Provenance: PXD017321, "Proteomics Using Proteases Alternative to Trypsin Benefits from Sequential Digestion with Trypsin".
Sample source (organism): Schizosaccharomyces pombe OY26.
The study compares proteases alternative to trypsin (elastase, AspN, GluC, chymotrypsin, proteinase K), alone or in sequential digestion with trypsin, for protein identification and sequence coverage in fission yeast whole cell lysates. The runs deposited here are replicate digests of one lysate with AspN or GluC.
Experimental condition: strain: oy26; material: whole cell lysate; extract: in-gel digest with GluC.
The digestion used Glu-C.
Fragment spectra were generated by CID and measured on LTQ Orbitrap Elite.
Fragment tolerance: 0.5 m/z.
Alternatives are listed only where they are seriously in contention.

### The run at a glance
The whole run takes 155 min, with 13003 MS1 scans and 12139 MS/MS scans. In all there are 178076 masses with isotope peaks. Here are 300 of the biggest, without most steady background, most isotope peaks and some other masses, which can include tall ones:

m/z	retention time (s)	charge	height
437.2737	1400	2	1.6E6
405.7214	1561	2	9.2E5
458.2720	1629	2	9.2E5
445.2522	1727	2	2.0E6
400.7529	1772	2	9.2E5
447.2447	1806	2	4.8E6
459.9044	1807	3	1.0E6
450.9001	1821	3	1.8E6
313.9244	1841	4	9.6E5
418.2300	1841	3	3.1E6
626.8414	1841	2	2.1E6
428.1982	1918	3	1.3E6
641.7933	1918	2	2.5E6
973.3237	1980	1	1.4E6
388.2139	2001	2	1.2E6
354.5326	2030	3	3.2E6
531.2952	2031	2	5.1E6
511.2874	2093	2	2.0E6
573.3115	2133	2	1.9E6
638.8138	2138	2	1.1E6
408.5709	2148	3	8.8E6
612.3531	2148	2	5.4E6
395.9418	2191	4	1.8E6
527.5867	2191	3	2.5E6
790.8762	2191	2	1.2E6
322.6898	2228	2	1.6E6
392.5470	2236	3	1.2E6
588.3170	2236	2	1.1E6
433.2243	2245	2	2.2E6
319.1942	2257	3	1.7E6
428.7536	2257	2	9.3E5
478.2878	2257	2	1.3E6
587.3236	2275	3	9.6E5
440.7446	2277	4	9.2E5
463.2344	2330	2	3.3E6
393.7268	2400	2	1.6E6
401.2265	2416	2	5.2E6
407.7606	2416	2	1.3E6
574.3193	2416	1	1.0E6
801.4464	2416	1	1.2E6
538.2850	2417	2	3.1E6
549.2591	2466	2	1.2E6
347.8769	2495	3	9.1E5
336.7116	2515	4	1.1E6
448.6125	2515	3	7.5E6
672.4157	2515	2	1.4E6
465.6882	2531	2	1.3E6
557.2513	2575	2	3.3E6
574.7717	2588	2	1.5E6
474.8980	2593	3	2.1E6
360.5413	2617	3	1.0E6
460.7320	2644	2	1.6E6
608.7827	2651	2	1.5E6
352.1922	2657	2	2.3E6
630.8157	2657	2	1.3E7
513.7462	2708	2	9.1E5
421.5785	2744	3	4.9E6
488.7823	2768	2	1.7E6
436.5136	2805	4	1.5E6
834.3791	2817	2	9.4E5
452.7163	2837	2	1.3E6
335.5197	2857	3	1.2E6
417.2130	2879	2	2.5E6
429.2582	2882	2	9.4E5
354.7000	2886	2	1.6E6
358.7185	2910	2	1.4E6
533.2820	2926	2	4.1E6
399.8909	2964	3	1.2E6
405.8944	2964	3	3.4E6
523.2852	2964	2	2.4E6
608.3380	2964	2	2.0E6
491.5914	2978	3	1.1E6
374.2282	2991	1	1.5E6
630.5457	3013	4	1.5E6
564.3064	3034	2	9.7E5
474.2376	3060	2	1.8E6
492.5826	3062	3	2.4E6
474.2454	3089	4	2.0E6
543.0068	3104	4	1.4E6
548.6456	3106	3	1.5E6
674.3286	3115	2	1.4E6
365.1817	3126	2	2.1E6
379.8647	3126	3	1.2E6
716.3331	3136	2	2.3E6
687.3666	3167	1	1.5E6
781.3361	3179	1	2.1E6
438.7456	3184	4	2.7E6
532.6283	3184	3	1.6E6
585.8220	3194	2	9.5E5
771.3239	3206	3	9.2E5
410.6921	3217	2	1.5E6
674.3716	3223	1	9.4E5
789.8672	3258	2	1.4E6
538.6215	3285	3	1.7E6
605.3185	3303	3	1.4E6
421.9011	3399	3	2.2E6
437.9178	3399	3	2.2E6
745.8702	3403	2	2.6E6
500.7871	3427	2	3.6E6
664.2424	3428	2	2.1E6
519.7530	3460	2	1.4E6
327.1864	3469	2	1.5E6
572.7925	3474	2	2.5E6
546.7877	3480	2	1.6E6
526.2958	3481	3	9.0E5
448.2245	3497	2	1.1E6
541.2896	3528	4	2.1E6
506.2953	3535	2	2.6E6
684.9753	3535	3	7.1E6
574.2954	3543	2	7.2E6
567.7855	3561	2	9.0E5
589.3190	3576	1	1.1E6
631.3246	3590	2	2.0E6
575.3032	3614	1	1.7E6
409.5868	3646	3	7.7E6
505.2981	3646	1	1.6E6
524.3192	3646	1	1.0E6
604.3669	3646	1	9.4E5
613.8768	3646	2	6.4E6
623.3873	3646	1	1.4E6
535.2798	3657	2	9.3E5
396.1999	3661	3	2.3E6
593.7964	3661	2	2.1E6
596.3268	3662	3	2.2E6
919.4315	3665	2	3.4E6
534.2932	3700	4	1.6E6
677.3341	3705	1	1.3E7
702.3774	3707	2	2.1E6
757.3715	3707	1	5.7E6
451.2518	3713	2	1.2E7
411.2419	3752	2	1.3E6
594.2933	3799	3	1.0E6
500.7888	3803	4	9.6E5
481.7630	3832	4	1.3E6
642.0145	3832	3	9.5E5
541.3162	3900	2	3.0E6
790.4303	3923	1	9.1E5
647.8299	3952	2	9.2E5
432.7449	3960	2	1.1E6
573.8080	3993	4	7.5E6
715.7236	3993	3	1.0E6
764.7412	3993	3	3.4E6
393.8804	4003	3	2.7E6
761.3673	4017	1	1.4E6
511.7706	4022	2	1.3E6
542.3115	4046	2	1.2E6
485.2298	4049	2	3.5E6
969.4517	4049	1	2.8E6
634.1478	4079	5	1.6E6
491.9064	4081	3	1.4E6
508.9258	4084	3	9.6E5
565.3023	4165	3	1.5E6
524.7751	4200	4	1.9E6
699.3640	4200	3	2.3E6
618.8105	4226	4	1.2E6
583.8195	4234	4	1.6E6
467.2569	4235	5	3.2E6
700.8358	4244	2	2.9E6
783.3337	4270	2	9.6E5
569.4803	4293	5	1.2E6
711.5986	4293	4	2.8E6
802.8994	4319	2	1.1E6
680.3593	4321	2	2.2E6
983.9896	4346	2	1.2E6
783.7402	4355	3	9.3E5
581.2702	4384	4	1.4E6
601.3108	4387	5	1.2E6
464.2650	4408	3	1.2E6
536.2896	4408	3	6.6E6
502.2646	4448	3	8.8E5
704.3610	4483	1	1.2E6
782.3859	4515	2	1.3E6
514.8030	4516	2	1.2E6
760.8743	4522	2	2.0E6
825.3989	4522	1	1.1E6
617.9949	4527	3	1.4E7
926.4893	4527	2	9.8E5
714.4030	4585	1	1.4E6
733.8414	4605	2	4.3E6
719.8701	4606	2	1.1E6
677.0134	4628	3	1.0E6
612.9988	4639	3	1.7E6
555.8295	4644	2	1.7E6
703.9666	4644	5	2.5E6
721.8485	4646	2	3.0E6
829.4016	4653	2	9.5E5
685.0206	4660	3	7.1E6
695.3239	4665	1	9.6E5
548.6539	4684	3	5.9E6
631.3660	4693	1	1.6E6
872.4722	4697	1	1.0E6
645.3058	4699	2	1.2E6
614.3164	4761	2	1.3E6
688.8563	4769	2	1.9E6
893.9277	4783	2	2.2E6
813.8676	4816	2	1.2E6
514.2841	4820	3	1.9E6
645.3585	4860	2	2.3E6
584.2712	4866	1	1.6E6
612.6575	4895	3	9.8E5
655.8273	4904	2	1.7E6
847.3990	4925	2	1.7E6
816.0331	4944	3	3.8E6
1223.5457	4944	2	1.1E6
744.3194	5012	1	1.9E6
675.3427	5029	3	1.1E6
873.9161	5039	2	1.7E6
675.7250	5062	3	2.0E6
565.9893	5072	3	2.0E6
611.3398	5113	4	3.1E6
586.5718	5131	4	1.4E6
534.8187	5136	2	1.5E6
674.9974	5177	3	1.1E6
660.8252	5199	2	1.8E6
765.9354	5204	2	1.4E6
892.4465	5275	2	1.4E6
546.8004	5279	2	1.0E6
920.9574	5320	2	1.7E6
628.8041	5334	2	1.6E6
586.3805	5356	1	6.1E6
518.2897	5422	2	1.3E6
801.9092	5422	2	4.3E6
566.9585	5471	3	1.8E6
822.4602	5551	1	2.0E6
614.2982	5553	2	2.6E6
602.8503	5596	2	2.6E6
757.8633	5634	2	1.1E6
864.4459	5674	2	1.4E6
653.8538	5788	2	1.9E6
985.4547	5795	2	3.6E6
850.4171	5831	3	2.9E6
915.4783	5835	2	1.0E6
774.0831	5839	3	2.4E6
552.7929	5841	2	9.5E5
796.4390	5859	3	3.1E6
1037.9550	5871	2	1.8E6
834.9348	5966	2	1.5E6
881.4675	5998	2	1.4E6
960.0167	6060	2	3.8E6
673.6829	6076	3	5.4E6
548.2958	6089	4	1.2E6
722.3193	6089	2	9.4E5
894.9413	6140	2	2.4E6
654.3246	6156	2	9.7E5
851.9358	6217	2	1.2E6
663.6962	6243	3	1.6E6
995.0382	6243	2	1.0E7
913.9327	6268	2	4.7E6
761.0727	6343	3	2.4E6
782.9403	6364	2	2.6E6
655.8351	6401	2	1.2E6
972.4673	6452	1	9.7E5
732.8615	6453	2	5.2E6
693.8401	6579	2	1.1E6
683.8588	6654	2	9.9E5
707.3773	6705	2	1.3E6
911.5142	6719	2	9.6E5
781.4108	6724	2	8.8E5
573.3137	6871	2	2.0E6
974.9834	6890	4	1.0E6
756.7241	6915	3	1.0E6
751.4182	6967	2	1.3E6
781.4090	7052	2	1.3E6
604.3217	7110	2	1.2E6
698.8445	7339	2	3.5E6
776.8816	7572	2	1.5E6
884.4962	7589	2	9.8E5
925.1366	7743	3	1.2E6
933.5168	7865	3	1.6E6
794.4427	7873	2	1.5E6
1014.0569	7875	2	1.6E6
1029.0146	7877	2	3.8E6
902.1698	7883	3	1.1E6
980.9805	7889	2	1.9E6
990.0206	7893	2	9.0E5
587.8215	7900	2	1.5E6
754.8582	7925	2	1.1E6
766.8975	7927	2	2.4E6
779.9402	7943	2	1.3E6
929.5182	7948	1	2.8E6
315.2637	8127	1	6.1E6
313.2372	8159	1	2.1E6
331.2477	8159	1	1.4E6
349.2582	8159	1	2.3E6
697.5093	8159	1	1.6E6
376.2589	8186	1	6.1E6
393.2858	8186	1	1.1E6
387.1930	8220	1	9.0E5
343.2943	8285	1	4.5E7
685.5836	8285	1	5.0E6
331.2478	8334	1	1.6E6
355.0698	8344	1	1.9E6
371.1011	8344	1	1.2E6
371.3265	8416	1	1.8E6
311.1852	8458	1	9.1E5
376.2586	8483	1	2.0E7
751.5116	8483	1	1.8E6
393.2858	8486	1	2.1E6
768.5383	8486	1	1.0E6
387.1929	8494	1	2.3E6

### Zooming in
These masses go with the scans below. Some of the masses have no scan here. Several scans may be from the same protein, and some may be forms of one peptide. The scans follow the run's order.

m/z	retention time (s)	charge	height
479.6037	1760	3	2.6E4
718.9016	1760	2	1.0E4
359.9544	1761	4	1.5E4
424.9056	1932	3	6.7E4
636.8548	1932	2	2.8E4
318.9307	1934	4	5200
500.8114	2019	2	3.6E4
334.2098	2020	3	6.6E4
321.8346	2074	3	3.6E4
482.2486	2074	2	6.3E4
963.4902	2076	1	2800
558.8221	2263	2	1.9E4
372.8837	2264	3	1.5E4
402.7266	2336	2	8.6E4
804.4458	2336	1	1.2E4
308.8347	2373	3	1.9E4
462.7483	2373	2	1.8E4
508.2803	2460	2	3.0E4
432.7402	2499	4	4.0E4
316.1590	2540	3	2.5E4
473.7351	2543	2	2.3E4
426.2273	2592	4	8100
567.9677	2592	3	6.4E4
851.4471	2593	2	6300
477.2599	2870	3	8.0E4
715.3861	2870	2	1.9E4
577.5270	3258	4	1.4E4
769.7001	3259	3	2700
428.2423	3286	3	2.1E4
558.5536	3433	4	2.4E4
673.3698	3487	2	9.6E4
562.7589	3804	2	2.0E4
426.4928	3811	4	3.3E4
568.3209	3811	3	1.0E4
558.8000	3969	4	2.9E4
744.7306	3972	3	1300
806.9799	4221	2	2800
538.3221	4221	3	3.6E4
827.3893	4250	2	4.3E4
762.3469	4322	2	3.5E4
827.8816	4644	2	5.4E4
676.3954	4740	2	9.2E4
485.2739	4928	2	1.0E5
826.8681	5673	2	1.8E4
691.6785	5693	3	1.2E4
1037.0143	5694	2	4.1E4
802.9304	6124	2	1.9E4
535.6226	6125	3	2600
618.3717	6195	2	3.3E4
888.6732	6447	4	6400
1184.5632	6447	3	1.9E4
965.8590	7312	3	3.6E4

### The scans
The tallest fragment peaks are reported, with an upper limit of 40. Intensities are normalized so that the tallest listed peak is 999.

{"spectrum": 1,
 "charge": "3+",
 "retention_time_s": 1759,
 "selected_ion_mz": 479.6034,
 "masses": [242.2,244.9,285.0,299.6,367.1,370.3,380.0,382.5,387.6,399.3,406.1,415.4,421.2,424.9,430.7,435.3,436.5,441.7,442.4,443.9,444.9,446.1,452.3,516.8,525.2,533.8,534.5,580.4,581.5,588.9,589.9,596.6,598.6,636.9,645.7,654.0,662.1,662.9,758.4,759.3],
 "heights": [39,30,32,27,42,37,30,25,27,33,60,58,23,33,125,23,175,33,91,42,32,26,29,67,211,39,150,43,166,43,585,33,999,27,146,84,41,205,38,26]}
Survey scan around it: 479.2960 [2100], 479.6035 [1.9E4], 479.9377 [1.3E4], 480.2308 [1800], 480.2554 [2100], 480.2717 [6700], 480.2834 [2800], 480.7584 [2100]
Candidate sequences: {"IKQVVRDAKNHE": 0.99}
Protein: Vigilin 1 (vgl1, O59810)
Peak identities:
y3	399.3
y7^2	435.3
y9^2	534.5
b2	242.2
b3	370.3
b11^2	645.7
b11^3	430.7
y5-H2O	580.4
b4-NH3	452.3
y10^2 or y5	598.6

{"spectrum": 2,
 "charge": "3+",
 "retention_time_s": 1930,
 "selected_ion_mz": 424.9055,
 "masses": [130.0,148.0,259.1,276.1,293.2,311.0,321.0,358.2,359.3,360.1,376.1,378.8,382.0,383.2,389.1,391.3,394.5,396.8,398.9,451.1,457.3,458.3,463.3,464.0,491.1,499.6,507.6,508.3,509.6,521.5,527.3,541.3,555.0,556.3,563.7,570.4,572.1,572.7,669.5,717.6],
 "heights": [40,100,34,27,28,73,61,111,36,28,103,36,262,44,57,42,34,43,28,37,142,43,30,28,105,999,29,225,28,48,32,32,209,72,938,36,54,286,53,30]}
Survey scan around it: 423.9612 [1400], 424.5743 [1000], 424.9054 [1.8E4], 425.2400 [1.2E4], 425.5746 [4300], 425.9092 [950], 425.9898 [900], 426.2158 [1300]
Candidate sequences: {"RNSVVLRGDKE": 0.99}
Protein: Vigilin 1 (vgl1, O59810)
Peak identities:
y1	148.0
y2	276.1
y3	391.3
b3	358.2
b4	457.3
b5	556.3
b6	669.5
b9^2	499.6
b10^2	563.7
b10^3	376.1
y2-NH3	259.1

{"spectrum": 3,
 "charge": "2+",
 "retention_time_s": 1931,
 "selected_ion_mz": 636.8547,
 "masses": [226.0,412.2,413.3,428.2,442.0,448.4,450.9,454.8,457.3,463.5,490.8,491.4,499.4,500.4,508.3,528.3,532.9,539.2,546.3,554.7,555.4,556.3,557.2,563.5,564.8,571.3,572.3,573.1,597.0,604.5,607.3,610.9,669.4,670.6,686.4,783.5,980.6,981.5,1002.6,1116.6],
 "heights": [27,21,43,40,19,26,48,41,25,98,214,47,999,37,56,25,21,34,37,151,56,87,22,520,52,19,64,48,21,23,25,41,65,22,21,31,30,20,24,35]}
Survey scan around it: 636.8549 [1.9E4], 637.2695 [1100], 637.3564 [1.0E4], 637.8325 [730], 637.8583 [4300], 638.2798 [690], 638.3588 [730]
Same neutral mass as scan 2, at another charge and at about the same time. Recurring here: scan 2's b4, b5, b6, b9^2 and b10^2.
Candidate sequences: {"RNSVVLRGDKE": 0.99}
Protein: Vigilin 1 (vgl1, O59810)
Peak identities:
y9	1002.6
y10	1116.6
b4	457.3
b5	556.3
b6	669.4
b9^2	499.4
b10^2	563.5
b5-NH3	539.2
b9-NH3	980.6
a5	528.3
b9-NH3^2 or b9-H2O^2	490.8
b10-H2O^2 or b10-NH3^2	554.7
b5 iso1	557.2
b9-NH3 iso1	981.5

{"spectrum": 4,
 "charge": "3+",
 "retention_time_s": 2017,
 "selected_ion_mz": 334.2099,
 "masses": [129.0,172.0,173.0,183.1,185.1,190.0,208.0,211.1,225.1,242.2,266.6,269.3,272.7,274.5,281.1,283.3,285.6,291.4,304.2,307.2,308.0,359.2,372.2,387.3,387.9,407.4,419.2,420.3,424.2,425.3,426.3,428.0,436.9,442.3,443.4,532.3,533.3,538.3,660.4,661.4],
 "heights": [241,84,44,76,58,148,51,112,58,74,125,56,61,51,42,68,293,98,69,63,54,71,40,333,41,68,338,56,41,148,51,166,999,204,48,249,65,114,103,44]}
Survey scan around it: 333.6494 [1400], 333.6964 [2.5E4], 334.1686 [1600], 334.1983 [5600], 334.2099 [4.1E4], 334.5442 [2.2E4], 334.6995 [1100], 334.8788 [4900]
Candidate sequences: {"KVIKIDRE": 0.99}
Protein: Vigilin 1 (vgl1, O59810)
Peak identities:
y2	304.2
y3	419.2
y4	532.3
y4^2	266.6
y5	660.4
y6^2	387.3
y7^2	436.9
b2-NH3	211.1
b7^3 or y7-H2O^3	285.6
y3 iso1	420.3
y4 iso1	533.3
y5 iso1	661.4

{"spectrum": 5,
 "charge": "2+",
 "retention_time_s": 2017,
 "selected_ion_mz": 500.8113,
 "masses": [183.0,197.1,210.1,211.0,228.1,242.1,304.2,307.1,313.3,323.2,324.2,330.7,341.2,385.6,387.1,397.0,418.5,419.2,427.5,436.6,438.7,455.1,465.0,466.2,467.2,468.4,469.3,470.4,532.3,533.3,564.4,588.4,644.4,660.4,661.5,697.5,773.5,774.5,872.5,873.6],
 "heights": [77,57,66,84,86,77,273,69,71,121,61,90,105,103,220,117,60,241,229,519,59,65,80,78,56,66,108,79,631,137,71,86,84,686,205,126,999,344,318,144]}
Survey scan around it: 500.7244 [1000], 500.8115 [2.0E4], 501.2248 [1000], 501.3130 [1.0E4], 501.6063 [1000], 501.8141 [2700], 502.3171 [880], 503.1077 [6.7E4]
Same neutral mass as scan 4, in a different charge state and at about the same time. The peaks in common include scan 4's y2, y3, y4, y5, y6^2 and y7^2.
Candidate sequences: {"KVIKIDRE": 0.99}
Protein: Vigilin 1 (vgl1, O59810)
Peak identities:
y2	304.2
y3	419.2
y4	532.3
y5	660.4
y5^2	330.7
y6	773.5
y6^2	387.1
y7	872.5
y7^2	436.6
b2	228.1
b3	341.2
b4	469.3
b6	697.5
b2-H2O	210.1
b2-NH3	211.0
b3-H2O	323.2
b5-H2O	564.4
a3	313.3
y4 iso1	533.3
y5 iso1	661.5
y6 iso1	774.5
y7 iso1	873.6

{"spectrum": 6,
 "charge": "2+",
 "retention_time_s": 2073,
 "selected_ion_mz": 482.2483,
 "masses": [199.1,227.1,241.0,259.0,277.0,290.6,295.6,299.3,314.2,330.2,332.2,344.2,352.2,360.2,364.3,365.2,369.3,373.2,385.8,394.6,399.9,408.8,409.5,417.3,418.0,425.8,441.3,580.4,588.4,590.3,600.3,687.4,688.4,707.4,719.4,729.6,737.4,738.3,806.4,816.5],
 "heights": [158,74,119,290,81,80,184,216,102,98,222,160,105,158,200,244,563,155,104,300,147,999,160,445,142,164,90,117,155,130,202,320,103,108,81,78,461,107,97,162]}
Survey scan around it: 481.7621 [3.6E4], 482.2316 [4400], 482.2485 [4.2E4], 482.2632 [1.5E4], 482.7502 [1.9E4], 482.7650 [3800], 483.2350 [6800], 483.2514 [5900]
Candidate sequences: {"ILHSHVEE": 0.99}
Protein: Vigilin 1 (vgl1, O59810)
Peak identities:
y2	277.0
y5	600.3
y6	737.4
y6^2	369.3
y7^2	425.8
b2	227.1
b3	364.3
b5	588.4
b6	687.4
b7	816.5
b7^2	408.8
y6-H2O	719.4
a2	199.1
b6 iso1	688.4
y6 iso1	738.3

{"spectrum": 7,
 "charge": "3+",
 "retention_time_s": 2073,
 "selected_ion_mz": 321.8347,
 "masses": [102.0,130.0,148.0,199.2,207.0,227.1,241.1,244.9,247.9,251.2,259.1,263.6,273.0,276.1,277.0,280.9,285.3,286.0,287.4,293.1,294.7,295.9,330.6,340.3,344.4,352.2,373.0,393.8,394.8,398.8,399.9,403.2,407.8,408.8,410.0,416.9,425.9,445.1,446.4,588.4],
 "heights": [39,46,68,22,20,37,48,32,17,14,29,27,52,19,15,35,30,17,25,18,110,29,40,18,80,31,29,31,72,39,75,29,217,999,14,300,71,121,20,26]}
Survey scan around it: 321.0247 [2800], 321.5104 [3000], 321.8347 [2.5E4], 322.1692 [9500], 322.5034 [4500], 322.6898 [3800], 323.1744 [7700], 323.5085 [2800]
Same neutral mass as scan 6, at another charge and at about the same time. Shared peaks include that scan's b2, b5, b7^2 and y7^2.
Candidate sequences: {"ILHSHVEE": 0.99}
Protein: Vigilin 1 (vgl1, O59810)
Peak identities:
y1	148.0
y7^2	425.9
b2	227.1
b5	588.4
b5^2	294.7
b6^2	344.4
b7^2	408.8
y2-H2O	259.1
y7-H2O^2	416.9
a2	199.2

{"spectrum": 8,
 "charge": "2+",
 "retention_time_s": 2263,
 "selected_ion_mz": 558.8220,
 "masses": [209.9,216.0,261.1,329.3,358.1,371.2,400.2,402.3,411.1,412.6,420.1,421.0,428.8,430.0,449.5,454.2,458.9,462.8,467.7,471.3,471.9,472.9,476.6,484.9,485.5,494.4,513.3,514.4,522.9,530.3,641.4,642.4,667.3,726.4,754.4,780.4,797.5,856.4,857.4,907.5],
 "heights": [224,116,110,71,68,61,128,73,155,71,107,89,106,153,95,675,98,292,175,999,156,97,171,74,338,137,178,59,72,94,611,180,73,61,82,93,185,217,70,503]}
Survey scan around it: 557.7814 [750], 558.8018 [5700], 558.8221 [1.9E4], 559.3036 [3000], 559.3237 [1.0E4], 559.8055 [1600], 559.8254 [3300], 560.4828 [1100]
Candidate sequences: {"TAARIKSQIE": 0.99}
Protein: Vigilin 1 (vgl1, O59810)
Peak identities:
y2	261.1
b4	400.2
b5	513.3
b6	641.4
b8	856.4
b9^2	485.5
y3-H2O	371.2
a3	216.0
b5 iso1	514.4
b6 iso1	642.4
b8 iso1	857.4

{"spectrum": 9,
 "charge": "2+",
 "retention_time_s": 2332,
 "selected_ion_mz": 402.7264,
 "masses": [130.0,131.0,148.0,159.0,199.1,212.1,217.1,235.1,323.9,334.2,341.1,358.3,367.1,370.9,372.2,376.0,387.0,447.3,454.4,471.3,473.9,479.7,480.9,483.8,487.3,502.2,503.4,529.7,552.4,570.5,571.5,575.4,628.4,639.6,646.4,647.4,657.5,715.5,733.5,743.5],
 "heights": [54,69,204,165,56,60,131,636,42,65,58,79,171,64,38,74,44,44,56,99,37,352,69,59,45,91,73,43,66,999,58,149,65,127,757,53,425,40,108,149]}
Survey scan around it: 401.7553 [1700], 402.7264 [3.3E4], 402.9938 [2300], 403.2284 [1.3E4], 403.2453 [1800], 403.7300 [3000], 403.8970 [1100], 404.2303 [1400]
Candidate sequences: {"ASAKIVSE": 0.99}
Protein: Vigilin 1 (vgl1, O59810)
Peak identities:
y1	148.0
y2	235.1
y3	334.2
y4	447.3
y5	575.4
y6	646.4
y7	733.5
y7^2	367.1
b2	159.0
b4	358.3
b5	471.3
b6	570.5
b7	657.5
y2-H2O	217.1
y6-H2O	628.4
y7-H2O	715.5
b3-H2O	212.1
b6-H2O	552.4
b7-H2O	639.6
b6 iso1	571.5
y6 iso1	647.4

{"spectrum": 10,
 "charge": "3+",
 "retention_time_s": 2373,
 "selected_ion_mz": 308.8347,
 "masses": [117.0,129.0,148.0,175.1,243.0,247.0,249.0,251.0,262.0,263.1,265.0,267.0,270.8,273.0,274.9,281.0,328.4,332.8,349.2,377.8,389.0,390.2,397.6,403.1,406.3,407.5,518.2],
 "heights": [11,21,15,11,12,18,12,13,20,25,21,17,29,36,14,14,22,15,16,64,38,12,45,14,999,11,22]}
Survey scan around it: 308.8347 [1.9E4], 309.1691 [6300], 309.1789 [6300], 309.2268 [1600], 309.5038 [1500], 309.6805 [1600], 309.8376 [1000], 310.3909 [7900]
Candidate sequences: {"IGVDHRVE": 0.99}
Protein: Translation initiation factor eIF2B subunit gamma (tif223, P56288)
Peak identities:
y4^2	270.8
y5^2	328.4
y6^2	377.8
y7^2	406.3

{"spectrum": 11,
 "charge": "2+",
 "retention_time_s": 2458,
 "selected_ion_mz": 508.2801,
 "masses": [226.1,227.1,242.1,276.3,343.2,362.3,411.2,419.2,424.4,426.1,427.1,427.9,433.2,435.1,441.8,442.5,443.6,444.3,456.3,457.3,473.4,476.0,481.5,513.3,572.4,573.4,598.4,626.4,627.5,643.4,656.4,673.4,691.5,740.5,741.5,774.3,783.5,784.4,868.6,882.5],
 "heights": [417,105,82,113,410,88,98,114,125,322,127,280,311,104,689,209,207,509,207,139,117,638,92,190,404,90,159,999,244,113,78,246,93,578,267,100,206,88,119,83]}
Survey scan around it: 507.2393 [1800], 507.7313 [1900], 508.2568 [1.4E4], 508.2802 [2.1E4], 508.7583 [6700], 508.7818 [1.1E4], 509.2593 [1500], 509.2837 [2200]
Candidate sequences: {"RADLGLNKE": 0.99}
Protein: Threonine dehydratase, mitochondrial (SPBC1677.03c, O94634)
Peak identities:
y2	276.3
y6	673.4
b3	343.2
b4	456.3
b5	513.3
b6	626.4
b7	740.5
b8	868.6
y6-NH3	656.4
a6	598.4
b6 iso1	627.5
b7 iso1	741.5

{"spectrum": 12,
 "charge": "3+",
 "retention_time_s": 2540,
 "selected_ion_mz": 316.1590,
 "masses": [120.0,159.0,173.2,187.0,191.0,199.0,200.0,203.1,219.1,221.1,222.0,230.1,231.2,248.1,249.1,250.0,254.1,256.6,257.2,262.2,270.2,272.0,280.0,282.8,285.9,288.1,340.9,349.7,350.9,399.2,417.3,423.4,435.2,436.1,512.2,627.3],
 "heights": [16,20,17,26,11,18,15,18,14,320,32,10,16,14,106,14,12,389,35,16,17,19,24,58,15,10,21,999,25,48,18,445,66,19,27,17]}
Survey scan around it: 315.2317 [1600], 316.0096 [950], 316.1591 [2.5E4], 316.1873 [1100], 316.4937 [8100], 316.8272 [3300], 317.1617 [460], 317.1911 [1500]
Candidate sequences: {"TFADIHKD": 0.99}
Protein: Pdp3-interacting factor 1 (ptf1, Q9P6N2)
Peak identities:
y3	399.2
y4	512.2
y4^2	256.6
y6^2	349.7
y7^2	423.4
y7^3	282.8
b2	249.1
b4	435.2
a2	221.1
b4 iso1	436.1

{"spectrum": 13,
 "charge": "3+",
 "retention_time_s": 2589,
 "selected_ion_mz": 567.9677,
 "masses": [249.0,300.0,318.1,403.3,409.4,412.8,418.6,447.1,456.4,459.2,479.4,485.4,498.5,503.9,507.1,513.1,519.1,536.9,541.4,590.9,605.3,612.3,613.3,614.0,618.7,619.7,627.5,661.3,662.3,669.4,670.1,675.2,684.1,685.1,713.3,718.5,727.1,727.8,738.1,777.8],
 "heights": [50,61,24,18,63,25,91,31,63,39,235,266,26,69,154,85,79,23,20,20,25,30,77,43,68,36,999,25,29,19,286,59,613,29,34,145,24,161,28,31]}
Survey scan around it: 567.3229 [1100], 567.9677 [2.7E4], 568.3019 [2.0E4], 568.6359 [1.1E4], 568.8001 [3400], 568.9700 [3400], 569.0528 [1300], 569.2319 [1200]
Candidate sequences: {"RTSNTTVRISHISTE": 0.90}
Protein: Vigilin 1 (vgl1, O59810)
Peak identities:
y2	249.0
b4	459.2
b6	661.3
b11^2	627.5
b11^3	418.6
b12^2	684.1
b13^2	727.8
b13^3	485.4
y3-H2O	318.1
b13-H2O^2	718.5
b13-H2O^3	479.4

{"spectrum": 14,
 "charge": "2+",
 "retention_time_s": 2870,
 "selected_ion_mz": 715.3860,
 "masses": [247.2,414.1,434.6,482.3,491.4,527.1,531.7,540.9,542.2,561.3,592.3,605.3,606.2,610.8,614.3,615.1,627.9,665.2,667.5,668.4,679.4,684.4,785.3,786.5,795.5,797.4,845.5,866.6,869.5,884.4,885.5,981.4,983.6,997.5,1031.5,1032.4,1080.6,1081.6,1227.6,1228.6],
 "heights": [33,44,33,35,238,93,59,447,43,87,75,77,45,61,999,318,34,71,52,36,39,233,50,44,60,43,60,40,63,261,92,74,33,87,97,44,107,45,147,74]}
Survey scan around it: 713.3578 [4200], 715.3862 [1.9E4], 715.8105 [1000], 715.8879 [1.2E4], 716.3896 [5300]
Candidate sequences: {"TTPVSVRGAKADVE": 0.99}
Protein: Vigilin 1 (vgl1, O59810)
Peak identities:
y2	247.2
y5	561.3
y8	845.5
y10	1031.5
y12	1227.6
y12^2	614.3
b9	869.5
b10	997.5
b12^2	592.3
y12-H2O^2	605.3
y10 iso1	1032.4
y12 iso1	1228.6

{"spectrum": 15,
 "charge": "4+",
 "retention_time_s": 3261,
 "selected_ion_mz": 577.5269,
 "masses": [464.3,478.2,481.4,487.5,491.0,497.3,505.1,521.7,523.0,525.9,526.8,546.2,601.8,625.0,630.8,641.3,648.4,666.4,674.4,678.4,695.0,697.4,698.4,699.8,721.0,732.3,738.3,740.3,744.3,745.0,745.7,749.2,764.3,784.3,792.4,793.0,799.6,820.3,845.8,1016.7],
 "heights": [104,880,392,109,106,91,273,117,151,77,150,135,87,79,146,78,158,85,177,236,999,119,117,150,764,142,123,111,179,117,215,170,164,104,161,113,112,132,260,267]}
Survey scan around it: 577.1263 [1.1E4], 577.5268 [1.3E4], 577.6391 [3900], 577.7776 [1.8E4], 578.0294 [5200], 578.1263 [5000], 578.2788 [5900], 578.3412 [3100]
Candidate sequences: {"SKRPHMVYC(+57.02)GDGVSDLSAAKE": 0.99}
Protein: Pdp3-interacting factor 1 (ptf1, Q9P6N2)
Peak identities:
y5	505.1
y8	820.3
y11^2	546.2
b11^2	666.4
b12^2	695.0
b13^2	744.3
b14^3	525.9
b19^2	1016.7
b20^3	721.0

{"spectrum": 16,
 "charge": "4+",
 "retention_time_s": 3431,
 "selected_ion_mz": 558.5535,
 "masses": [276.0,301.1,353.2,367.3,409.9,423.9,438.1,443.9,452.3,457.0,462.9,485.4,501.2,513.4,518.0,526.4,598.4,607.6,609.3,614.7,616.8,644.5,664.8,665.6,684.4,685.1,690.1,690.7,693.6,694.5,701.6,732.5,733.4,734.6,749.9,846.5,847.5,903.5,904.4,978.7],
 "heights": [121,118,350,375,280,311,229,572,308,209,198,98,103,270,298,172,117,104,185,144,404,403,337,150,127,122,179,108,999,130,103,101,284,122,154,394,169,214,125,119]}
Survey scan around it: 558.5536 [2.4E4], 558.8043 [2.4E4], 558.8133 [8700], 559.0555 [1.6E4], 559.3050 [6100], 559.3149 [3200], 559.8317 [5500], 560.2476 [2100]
Candidate sequences: {"YHRYLIGPNGSKLQNTIKE": 0.99}
Protein: Vigilin 1 (vgl1, O59810)
Peak identities:
y2	276.0
y6	732.5
y12^2	664.8
y12^3	443.9
y13^2	693.6
y14^2	749.9
y17^3	644.5
b2	301.1
b5	733.4
b5^2	367.3
b6	846.5
b6^2	423.9
b7	903.5
b7^2	452.3
b17^2	978.7
y13^3 or b12^3	462.9
b5 iso1	734.6
b6 iso1	847.5
b7 iso1	904.4

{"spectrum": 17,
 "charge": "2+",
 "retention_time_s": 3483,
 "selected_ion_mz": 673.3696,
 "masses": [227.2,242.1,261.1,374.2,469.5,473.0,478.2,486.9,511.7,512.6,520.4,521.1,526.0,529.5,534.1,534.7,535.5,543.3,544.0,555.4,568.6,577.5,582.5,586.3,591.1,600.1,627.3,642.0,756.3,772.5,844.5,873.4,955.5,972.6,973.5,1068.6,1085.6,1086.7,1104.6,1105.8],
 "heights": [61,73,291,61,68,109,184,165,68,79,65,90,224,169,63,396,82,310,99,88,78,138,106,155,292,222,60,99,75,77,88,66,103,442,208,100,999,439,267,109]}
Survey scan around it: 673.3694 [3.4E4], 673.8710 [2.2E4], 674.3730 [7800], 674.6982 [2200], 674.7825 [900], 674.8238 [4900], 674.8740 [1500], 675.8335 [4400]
Candidate sequences: {"LQSNSNKTVIIE": 0.99}
Protein: Vigilin 1 (vgl1, O59810)
Peak identities:
y2	261.1
y3	374.2
y10	1104.6
b2	242.1
b7	772.5
b8	873.4
b9	972.6
b9^2	486.9
b10	1085.6
b10^2	543.3
b11^2	600.1
b6-NH3	627.3
b9-NH3	955.5
b10-NH3	1068.6
b9 iso1	973.5
b10 iso1	1086.7

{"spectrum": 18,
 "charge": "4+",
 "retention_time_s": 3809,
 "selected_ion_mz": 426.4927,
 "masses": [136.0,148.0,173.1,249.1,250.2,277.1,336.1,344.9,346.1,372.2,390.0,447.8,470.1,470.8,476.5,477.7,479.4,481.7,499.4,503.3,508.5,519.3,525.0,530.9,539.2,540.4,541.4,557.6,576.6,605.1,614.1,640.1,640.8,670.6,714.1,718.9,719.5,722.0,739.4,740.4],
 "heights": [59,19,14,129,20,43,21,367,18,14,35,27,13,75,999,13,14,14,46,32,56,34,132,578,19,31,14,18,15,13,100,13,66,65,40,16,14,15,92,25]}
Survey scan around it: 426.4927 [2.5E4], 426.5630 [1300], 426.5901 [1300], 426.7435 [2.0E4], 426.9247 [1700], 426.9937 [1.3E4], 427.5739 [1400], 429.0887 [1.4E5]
Candidate sequences: {"LYSLLRGPDGKNIKE": 0.99}
Protein: Vigilin 1 (vgl1, O59810)
Peak identities:
y4	503.3
y6^2	344.9
y11^2	614.1
y12^2	670.6
y13^3	476.5
y14^3	530.9
b2	277.1
b9^2	508.5
b9-H2O^2	499.4
a2	249.1
a3	336.1
y14-H2O^3 or y14-NH3^3	525.0
imm Y	136.0

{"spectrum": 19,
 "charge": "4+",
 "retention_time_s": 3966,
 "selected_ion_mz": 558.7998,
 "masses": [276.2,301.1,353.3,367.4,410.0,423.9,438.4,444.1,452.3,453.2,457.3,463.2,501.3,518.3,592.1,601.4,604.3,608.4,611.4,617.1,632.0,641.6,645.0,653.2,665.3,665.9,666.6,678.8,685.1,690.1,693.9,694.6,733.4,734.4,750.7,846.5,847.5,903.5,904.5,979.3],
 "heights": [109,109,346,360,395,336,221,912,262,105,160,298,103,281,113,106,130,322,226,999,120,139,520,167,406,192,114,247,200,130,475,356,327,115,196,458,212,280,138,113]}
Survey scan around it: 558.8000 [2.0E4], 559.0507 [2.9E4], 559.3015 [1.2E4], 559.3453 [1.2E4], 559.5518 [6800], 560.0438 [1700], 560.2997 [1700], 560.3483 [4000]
Compared with scan 16, this peptide measures about 0.99 Da heavier. Recurring here: scan 16's b5^2, b6, b6^2, b7, b7^2, y2, y12^3 and y13^2.
Candidate sequences: {"YHRYLIGPN(+0.98)GSKLQNTIKE": 0.98}
Protein: Vigilin 1 (vgl1, O59810)
Peak identities:
y2	276.2
y5	604.3
y11^2	617.1
y12^2	665.3
y12^3	444.1
y13^2	693.9
y17^3	645.0
b2	301.1
b3	457.3
b5	733.4
b5^2	367.4
b6	846.5
b6^2	423.9
b7	903.5
b7^2	452.3
b12^2	694.6
b17^2	979.3
b17^3	653.2
y14^2 or b13^2	750.7
b5 iso1	734.4
b6 iso1	847.5
b7 iso1	904.5

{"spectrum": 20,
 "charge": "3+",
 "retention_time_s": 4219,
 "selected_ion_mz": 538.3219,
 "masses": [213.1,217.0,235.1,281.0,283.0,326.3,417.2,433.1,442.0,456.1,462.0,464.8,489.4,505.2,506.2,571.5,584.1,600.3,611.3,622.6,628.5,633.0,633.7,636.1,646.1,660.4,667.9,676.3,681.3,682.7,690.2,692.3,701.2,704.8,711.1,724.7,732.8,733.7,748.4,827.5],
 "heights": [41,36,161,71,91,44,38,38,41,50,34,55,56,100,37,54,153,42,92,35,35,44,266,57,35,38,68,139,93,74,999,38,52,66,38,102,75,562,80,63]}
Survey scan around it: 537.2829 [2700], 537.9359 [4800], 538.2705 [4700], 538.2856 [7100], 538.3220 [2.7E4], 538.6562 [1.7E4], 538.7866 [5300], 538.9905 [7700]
Candidate sequences: {"VIKETPLTKGVVISE": 0.99}
Protein: Threonine dehydratase, mitochondrial (SPBC1677.03c, O94634)
Peak identities:
y2	235.1
b2	213.1
b5	571.5
b8^2	442.0
b11^2	584.1
b12^2	633.7
b13^2	690.2
b14^2	733.7
y2-H2O	217.0
y14-H2O^2	748.4
b13-H2O^2 or b13-NH3^2	681.3

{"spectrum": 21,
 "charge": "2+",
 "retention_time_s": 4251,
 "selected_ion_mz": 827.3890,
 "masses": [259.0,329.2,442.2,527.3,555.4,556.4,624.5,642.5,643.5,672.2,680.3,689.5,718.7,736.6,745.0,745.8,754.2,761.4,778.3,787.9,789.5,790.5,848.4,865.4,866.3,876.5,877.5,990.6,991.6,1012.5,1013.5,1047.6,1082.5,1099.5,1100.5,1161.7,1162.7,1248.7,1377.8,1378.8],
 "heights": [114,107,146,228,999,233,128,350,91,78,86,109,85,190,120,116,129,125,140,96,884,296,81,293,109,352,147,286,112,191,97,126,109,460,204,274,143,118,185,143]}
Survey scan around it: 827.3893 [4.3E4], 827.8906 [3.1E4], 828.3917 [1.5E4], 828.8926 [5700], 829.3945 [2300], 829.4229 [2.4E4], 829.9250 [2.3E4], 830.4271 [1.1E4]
Candidate sequences: {"TARLISFSNGNSEEE": 0.99}
Protein: Vigilin 1 (vgl1, O59810)
Peak identities:
y7	778.3
y8	865.4
y9	1012.5
y10	1099.5
b3	329.2
b4	442.2
b5	555.4
b6	642.5
b7	789.5
b8	876.5
b9	990.6
b10	1047.6
b11	1161.7
b12	1248.7
b13	1377.8
b13^2	689.5
y10-NH3	1082.5
b6-H2O	624.5
a5	527.3
b5 iso1	556.4
b6 iso1	643.5
b7 iso1	790.5
y8 iso1	866.3
b8 iso1	877.5
b9 iso1	991.6
y9 iso1	1013.5
y10 iso1	1100.5
b11 iso1	1162.7
b13 iso1	1378.8

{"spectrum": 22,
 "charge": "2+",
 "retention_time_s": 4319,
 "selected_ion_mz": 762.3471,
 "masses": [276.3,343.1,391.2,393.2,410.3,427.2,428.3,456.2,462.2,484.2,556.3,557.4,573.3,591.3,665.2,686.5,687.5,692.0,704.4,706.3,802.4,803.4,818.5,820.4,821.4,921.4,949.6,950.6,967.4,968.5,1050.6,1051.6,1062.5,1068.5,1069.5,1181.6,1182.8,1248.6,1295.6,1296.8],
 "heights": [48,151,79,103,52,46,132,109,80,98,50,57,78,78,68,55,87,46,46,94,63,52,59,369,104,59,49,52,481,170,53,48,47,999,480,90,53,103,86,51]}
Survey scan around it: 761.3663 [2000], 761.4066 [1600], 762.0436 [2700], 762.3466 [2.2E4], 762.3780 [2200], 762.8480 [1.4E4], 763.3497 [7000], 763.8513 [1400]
Candidate sequences: {"IDNITFNDEADKE": 0.99}
Protein: 25S rRNA (cytosine-C(5))-methyltransferase nop2 (nop2, O94268)
Peak identities:
y2	276.3
y3	391.2
y4	462.2
y5	591.3
y6	706.3
y7	820.4
y8	967.4
y8^2	484.2
y9	1068.5
y10	1181.6
y11	1295.6
b3	343.1
b4	456.2
b5	557.4
b6	704.4
b7	818.5
b9	1062.5
b11	1248.6
y5-H2O	573.3
y7-H2O	802.4
y9-H2O	1050.6
b6-H2O	686.5
b6-NH3	687.5
a4	428.3
y7 iso1	821.4
y8 iso1	968.5
y9 iso1	1069.5
y10 iso1	1182.8
y11 iso1	1296.8

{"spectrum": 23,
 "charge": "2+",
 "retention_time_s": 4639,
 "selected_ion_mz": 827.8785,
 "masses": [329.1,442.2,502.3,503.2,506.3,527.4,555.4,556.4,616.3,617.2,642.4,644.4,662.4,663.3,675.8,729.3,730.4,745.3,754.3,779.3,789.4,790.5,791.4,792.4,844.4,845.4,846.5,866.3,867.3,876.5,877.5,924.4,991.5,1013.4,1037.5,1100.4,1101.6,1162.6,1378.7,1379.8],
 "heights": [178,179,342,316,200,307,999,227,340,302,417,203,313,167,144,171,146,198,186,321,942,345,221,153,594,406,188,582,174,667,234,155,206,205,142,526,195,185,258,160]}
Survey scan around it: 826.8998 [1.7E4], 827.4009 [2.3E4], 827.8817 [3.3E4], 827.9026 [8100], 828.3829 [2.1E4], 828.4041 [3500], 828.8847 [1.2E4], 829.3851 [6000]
Relative to scan 21, this peptide measures about 0.98 Da heavier. Recurring here: that scan's b3, b4, b5, b6, b7 and b8.
Candidate sequences: {"TARLISFSN(+0.98)GNSEEE": 0.95}
Protein: Vigilin 1 (vgl1, O59810)
Peak identities:
y7	779.3
y8	866.3
y9	1013.4
y10	1100.4
b3	329.1
b4	442.2
b5	555.4
b6	642.4
b7	789.4
b8	876.5
b9	991.5
b11	1162.6
b13	1378.7
b14^2	754.3
a5	527.4
b5 iso1	556.4
b7 iso1	790.5
y8 iso1	867.3
b8 iso1	877.5
b13 iso1	1379.8

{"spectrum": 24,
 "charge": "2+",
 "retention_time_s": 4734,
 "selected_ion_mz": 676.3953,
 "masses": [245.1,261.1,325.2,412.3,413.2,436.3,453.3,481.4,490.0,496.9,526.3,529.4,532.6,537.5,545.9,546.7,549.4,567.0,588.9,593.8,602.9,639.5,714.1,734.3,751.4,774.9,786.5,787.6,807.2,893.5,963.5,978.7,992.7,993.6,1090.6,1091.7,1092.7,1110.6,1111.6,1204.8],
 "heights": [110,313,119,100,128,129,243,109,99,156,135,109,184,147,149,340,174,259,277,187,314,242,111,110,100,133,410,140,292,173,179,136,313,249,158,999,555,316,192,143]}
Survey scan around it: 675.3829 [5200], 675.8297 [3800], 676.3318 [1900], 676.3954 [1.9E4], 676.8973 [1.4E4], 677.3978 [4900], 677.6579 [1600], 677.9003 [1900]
Candidate sequences: {"IKPVQPTEVVLE": 0.95}
Protein: Vigilin 1 (vgl1, O59810)
Peak identities:
y2	261.1
y7	786.5
y10	1110.6
b8	893.5
b9	992.7
b9^2	496.9
b10	1091.7
b10^2	546.7
b11	1204.8
b11^2	602.9
b5-NH3	549.4
y7 iso1	787.6
b9 iso1	993.6
b10 iso1	1092.7
y10 iso1	1111.6

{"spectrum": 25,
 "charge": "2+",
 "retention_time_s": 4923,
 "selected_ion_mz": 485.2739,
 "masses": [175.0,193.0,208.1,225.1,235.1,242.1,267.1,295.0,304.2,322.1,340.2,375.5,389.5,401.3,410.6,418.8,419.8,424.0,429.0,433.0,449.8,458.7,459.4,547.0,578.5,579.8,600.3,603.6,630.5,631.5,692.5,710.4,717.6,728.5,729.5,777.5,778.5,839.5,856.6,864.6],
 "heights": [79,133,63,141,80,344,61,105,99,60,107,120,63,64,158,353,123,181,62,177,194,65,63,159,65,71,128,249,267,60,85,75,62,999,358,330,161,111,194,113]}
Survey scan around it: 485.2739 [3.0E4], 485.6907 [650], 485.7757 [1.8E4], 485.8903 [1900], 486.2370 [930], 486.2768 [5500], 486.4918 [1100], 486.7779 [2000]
Candidate sequences: {"LQKLFFSS": 0.99}
Protein: Pdp3-interacting factor 1 (ptf1, Q9P6N2)
Peak identities:
y2	193.0
y3	340.2
y5	600.3
y6	728.5
y7	856.6
y7^2	429.0
b2	242.1
b5	630.5
b6	777.5
b7	864.6
b7^2	433.0
y2-H2O	175.0
y3-H2O	322.1
y6-H2O	710.4
y7-NH3	839.5
b2-NH3	225.1
b5 iso1	631.5
y6 iso1	729.5
b6 iso1	778.5

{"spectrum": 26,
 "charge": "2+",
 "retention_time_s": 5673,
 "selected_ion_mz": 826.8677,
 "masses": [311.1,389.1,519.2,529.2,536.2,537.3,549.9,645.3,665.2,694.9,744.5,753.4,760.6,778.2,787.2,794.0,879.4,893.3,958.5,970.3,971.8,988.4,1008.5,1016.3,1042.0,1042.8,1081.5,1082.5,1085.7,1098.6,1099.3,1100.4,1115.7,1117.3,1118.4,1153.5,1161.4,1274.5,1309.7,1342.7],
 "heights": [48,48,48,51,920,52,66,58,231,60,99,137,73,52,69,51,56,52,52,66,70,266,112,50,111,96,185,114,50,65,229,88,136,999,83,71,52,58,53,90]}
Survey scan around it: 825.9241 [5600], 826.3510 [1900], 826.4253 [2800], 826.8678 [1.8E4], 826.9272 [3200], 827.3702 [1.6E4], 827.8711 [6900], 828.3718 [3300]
Candidate sequences: {"NSAASTLDDLEPQYE": 0.99}
Protein: Vigilin 1 (vgl1, O59810)
Peak identities:
y2	311.1
y4	536.2
y5	665.2
y6	778.2
y7	893.3
y8	1008.5
y11	1309.7
b7	645.3
b10	988.4
b11	1117.3
b13	1342.7
y4-NH3	519.2
b10-H2O	970.3
b11-H2O	1099.3
y4 iso1	537.3
b11 iso1	1118.4

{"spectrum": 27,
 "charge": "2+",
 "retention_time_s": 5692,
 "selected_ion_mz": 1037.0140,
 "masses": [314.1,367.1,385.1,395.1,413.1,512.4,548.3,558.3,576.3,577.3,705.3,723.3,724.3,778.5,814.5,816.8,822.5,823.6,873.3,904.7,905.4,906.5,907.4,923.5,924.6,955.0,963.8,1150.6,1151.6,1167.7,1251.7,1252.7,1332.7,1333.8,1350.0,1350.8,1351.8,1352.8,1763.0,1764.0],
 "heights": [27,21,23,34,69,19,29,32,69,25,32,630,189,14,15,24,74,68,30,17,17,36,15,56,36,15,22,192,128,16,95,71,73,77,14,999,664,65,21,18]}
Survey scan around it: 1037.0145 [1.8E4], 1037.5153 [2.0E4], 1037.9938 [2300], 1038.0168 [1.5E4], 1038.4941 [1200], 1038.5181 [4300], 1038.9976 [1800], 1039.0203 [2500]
Candidate sequences: {"KVASQYTQMITVPDTVYE": 0.90}
Protein: Vigilin 1 (vgl1, O59810)
Peak identities:
y6	723.3
y7	822.5
y8	923.5
b7	778.5
b8	906.5
b10	1150.6
b11	1251.7
b12	1350.8
b16	1763.0
y6-H2O	705.3
y8-H2O	905.4
b12-H2O	1332.7
b12-NH3	1333.8
y6 iso1	724.3
b8 iso1	907.4
y8 iso1	924.6
b10 iso1	1151.6
b11 iso1	1252.7
b12 iso1	1351.8
b16 iso1	1764.0

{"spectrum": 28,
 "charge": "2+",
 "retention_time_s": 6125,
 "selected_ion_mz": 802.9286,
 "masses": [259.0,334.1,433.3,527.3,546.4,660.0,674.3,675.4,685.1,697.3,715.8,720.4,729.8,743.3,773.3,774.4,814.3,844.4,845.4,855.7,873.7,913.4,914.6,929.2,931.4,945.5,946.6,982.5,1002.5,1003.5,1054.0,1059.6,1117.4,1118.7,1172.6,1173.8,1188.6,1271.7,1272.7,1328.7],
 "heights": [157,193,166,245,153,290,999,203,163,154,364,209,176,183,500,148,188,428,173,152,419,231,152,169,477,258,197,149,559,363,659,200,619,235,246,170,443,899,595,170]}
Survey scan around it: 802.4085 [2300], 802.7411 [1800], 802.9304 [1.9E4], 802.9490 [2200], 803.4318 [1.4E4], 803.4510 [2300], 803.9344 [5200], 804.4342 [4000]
Candidate sequences: {"VGLFADGTAVKLVGEE": 0.99}
Protein: Threonine dehydratase, mitochondrial (SPBC1677.03c, O94634)
Peak identities:
y3	334.1
y4	433.3
y5	546.4
y6	674.3
y7	773.3
y8	844.4
y9	945.5
y10	1002.5
y11	1117.4
y12	1188.6
b10	931.4
b11	1059.6
b12	1172.6
b13	1271.7
b14	1328.7
y2-H2O	259.0
b8-H2O	743.3
b9-H2O	814.3
b10-H2O	913.4
y6 iso1	675.4
y7 iso1	774.4
y8 iso1	845.4
b10-H2O iso1	914.6
y9 iso1	946.6
y10 iso1	1003.5
b12 iso1	1173.8
b13 iso1	1272.7

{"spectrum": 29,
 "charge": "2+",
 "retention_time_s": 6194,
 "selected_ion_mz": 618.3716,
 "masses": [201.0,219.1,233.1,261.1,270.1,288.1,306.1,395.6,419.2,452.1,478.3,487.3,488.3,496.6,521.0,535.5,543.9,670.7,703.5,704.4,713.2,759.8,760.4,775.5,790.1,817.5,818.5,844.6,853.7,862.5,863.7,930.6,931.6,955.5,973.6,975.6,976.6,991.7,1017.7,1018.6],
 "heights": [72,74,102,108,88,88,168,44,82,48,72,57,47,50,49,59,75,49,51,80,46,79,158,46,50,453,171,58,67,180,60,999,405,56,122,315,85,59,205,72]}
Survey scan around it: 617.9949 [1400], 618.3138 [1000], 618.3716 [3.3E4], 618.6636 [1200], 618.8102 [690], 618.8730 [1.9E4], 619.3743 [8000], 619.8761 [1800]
Candidate sequences: {"LFISRSIISSL": 0.99}
Protein: ATP synthase protein 8 (atp8, P21536)
Peak identities:
y2	219.1
y3	306.1
y4	419.2
y7	775.5
y8	862.5
y9	975.6
b2	261.1
b6	704.4
b7	817.5
b8	930.6
b9	1017.7
y3-H2O	288.1
y8-H2O	844.6
a2	233.1
b7 iso1	818.5
b8 iso1	931.6
y9 iso1	976.6
b9 iso1	1018.6

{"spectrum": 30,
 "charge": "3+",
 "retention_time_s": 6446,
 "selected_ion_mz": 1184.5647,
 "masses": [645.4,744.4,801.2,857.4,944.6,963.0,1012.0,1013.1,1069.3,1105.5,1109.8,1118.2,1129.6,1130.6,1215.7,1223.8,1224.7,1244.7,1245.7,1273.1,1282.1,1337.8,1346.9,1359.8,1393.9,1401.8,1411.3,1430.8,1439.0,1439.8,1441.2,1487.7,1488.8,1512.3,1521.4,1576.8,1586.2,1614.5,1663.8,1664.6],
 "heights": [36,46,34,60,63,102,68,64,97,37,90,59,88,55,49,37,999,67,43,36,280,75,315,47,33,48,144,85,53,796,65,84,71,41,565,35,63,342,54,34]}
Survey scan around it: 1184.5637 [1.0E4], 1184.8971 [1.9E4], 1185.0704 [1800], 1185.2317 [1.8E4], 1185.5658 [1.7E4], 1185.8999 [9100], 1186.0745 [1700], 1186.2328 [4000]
Candidate sequences: {"LLVGEYGEEDPDVIVC(+57.02)YIGADDGKSPDQIQKE": 0.90}
Protein: Vigilin 1 (vgl1, O59810)
Peak identities:
y5	645.4
y7	857.4
y8	944.6
y10	1129.6
y11	1244.7
y12	1359.8
y13	1430.8
y14	1487.7
y14^2	744.4
y18^2	1012.0
y20^2	1118.2
b10	1105.5
y25-H2O^2	1401.8
y10 iso1	1130.6
y11 iso1	1245.7
y14 iso1	1488.8

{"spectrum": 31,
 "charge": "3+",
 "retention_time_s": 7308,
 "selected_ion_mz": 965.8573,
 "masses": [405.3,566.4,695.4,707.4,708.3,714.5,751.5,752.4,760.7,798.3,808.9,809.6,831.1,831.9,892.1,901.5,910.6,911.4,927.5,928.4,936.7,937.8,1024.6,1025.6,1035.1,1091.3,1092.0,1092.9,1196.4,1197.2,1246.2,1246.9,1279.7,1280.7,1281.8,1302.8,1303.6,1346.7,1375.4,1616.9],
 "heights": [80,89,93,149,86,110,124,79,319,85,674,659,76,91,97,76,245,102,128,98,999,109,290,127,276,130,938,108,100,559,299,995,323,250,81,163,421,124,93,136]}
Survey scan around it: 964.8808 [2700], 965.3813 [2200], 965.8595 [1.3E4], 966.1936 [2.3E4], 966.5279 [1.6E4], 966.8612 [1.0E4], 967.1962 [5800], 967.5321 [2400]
Candidate sequences: {"GRDLKVQIPFAYLDPSAPVNPIVLSGE": 0.90}
Protein: Vigilin 1 (vgl1, O59810)
Peak identities:
y4	405.3
y7	714.5
y9	927.5
y10	1024.6
y13	1279.7
b8	910.6
b13^2	751.5
b14	1616.9
b14^2	808.9
b16^2	901.5
b17^2	936.7
b20^2	1092.0
b21^3	760.7
b22^3	798.3
b23^2	1246.2
b23^3	831.1
b24^2	1302.8
b25^2	1346.7
b16-H2O^2 or b25-H2O^3	892.1
b8 iso1	911.4
y10 iso1	1025.6
y13 iso1	1280.7

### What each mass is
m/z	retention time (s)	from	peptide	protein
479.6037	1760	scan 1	IKQVVRDAKNHE	vgl1
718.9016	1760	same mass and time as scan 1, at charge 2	IKQVVRDAKNHE	vgl1
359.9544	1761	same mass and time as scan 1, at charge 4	IKQVVRDAKNHE	vgl1
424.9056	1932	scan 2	RNSVVLRGDKE	vgl1
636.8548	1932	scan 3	RNSVVLRGDKE	vgl1
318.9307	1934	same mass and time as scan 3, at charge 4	RNSVVLRGDKE	vgl1
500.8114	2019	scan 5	KVIKIDRE	vgl1
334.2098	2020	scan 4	KVIKIDRE	vgl1
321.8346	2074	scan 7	ILHSHVEE	vgl1
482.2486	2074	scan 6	ILHSHVEE	vgl1
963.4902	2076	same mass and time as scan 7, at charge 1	ILHSHVEE	vgl1
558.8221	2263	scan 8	TAARIKSQIE	vgl1
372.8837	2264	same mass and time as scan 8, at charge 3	TAARIKSQIE	vgl1
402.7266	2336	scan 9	ASAKIVSE	vgl1
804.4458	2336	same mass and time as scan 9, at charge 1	ASAKIVSE	vgl1
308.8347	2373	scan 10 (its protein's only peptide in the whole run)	IGVDHRVE	tif223 (rests on one peptide)
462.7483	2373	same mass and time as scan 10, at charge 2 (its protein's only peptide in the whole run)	IGVDHRVE	tif223 (rests on one peptide)
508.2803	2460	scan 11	RADLGLNKE	SPBC1677.03c
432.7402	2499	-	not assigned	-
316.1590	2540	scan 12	TFADIHKD	ptf1
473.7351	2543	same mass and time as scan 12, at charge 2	TFADIHKD	ptf1
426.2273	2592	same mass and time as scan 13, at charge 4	RTSNTTVRISHISTE	vgl1
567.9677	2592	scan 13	RTSNTTVRISHISTE	vgl1
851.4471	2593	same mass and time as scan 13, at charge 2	RTSNTTVRISHISTE	vgl1
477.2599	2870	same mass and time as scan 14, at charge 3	TTPVSVRGAKADVE	vgl1
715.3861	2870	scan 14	TTPVSVRGAKADVE	vgl1
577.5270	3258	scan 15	SKRPHMVYC(+57.02)GDGVSDLSAAKE	ptf1
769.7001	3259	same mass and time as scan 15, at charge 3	SKRPHMVYC(+57.02)GDGVSDLSAAKE	ptf1
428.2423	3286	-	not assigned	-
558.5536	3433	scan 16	YHRYLIGPNGSKLQNTIKE	vgl1
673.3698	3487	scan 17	LQSNSNKTVIIE	vgl1
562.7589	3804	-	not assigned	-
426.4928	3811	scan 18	LYSLLRGPDGKNIKE	vgl1
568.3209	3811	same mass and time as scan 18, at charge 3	LYSLLRGPDGKNIKE	vgl1
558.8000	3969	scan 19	YHRYLIGPN(+0.98)GSKLQNTIKE	vgl1
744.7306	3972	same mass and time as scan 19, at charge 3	YHRYLIGPN(+0.98)GSKLQNTIKE	vgl1
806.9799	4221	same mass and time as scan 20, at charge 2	VIKETPLTKGVVISE	SPBC1677.03c
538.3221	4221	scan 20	VIKETPLTKGVVISE	SPBC1677.03c
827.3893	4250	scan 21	TARLISFSNGNSEEE	vgl1
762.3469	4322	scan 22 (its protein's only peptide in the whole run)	IDNITFNDEADKE	nop2 (rests on one peptide)
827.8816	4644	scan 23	TARLISFSN(+0.98)GNSEEE	vgl1
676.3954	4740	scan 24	IKPVQPTEVVLE	vgl1
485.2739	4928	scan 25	LQKLFFSS	ptf1
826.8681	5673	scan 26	NSAASTLDDLEPQYE	vgl1
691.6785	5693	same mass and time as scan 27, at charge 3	KVASQYTQMITVPDTVYE	vgl1
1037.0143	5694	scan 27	KVASQYTQMITVPDTVYE	vgl1
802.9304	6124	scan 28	VGLFADGTAVKLVGEE	SPBC1677.03c
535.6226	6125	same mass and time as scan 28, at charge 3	VGLFADGTAVKLVGEE	SPBC1677.03c
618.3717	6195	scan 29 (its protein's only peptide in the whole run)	LFISRSIISSL	atp8 (rests on one peptide)
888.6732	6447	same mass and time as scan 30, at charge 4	LLVGEYGEEDPDVIVC(+57.02)YIGADDGKSPDQIQKE	vgl1
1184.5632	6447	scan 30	LLVGEYGEEDPDVIVC(+57.02)YIGADDGKSPDQIQKE	vgl1
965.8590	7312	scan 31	GRDLKVQIPFAYLDPSAPVNPIVLSGE	vgl1

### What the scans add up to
- Scans 1, 2, 3, 4, 5, 6, 7, 8, 9, 13, 14, 16, 17, 18, 19, 21, 23, 24, 26, 27, 30 and 31: 17 peptides of Vigilin 1 (vgl1, O59810). These scans cover residues 294-308, 335-364, 368-394, 538-549, 609-640, 654-661, 726-745, 794-803, 938-951, 970-996, 1006-1031, 1117-1134 and 1158-1169 of its 1291 residues.
- Scans 11, 20 and 28: 3 peptides of Threonine dehydratase, mitochondrial (SPBC1677.03c, O94634). These scans cover residues 110-124, 319-334 and 416-424 of its 600 residues.
- Scans 12, 15 and 25: 3 peptides of Pdp3-interacting factor 1 (ptf1, Q9P6N2). These scans cover residues 166-186 and 214-229 of its 229 residues.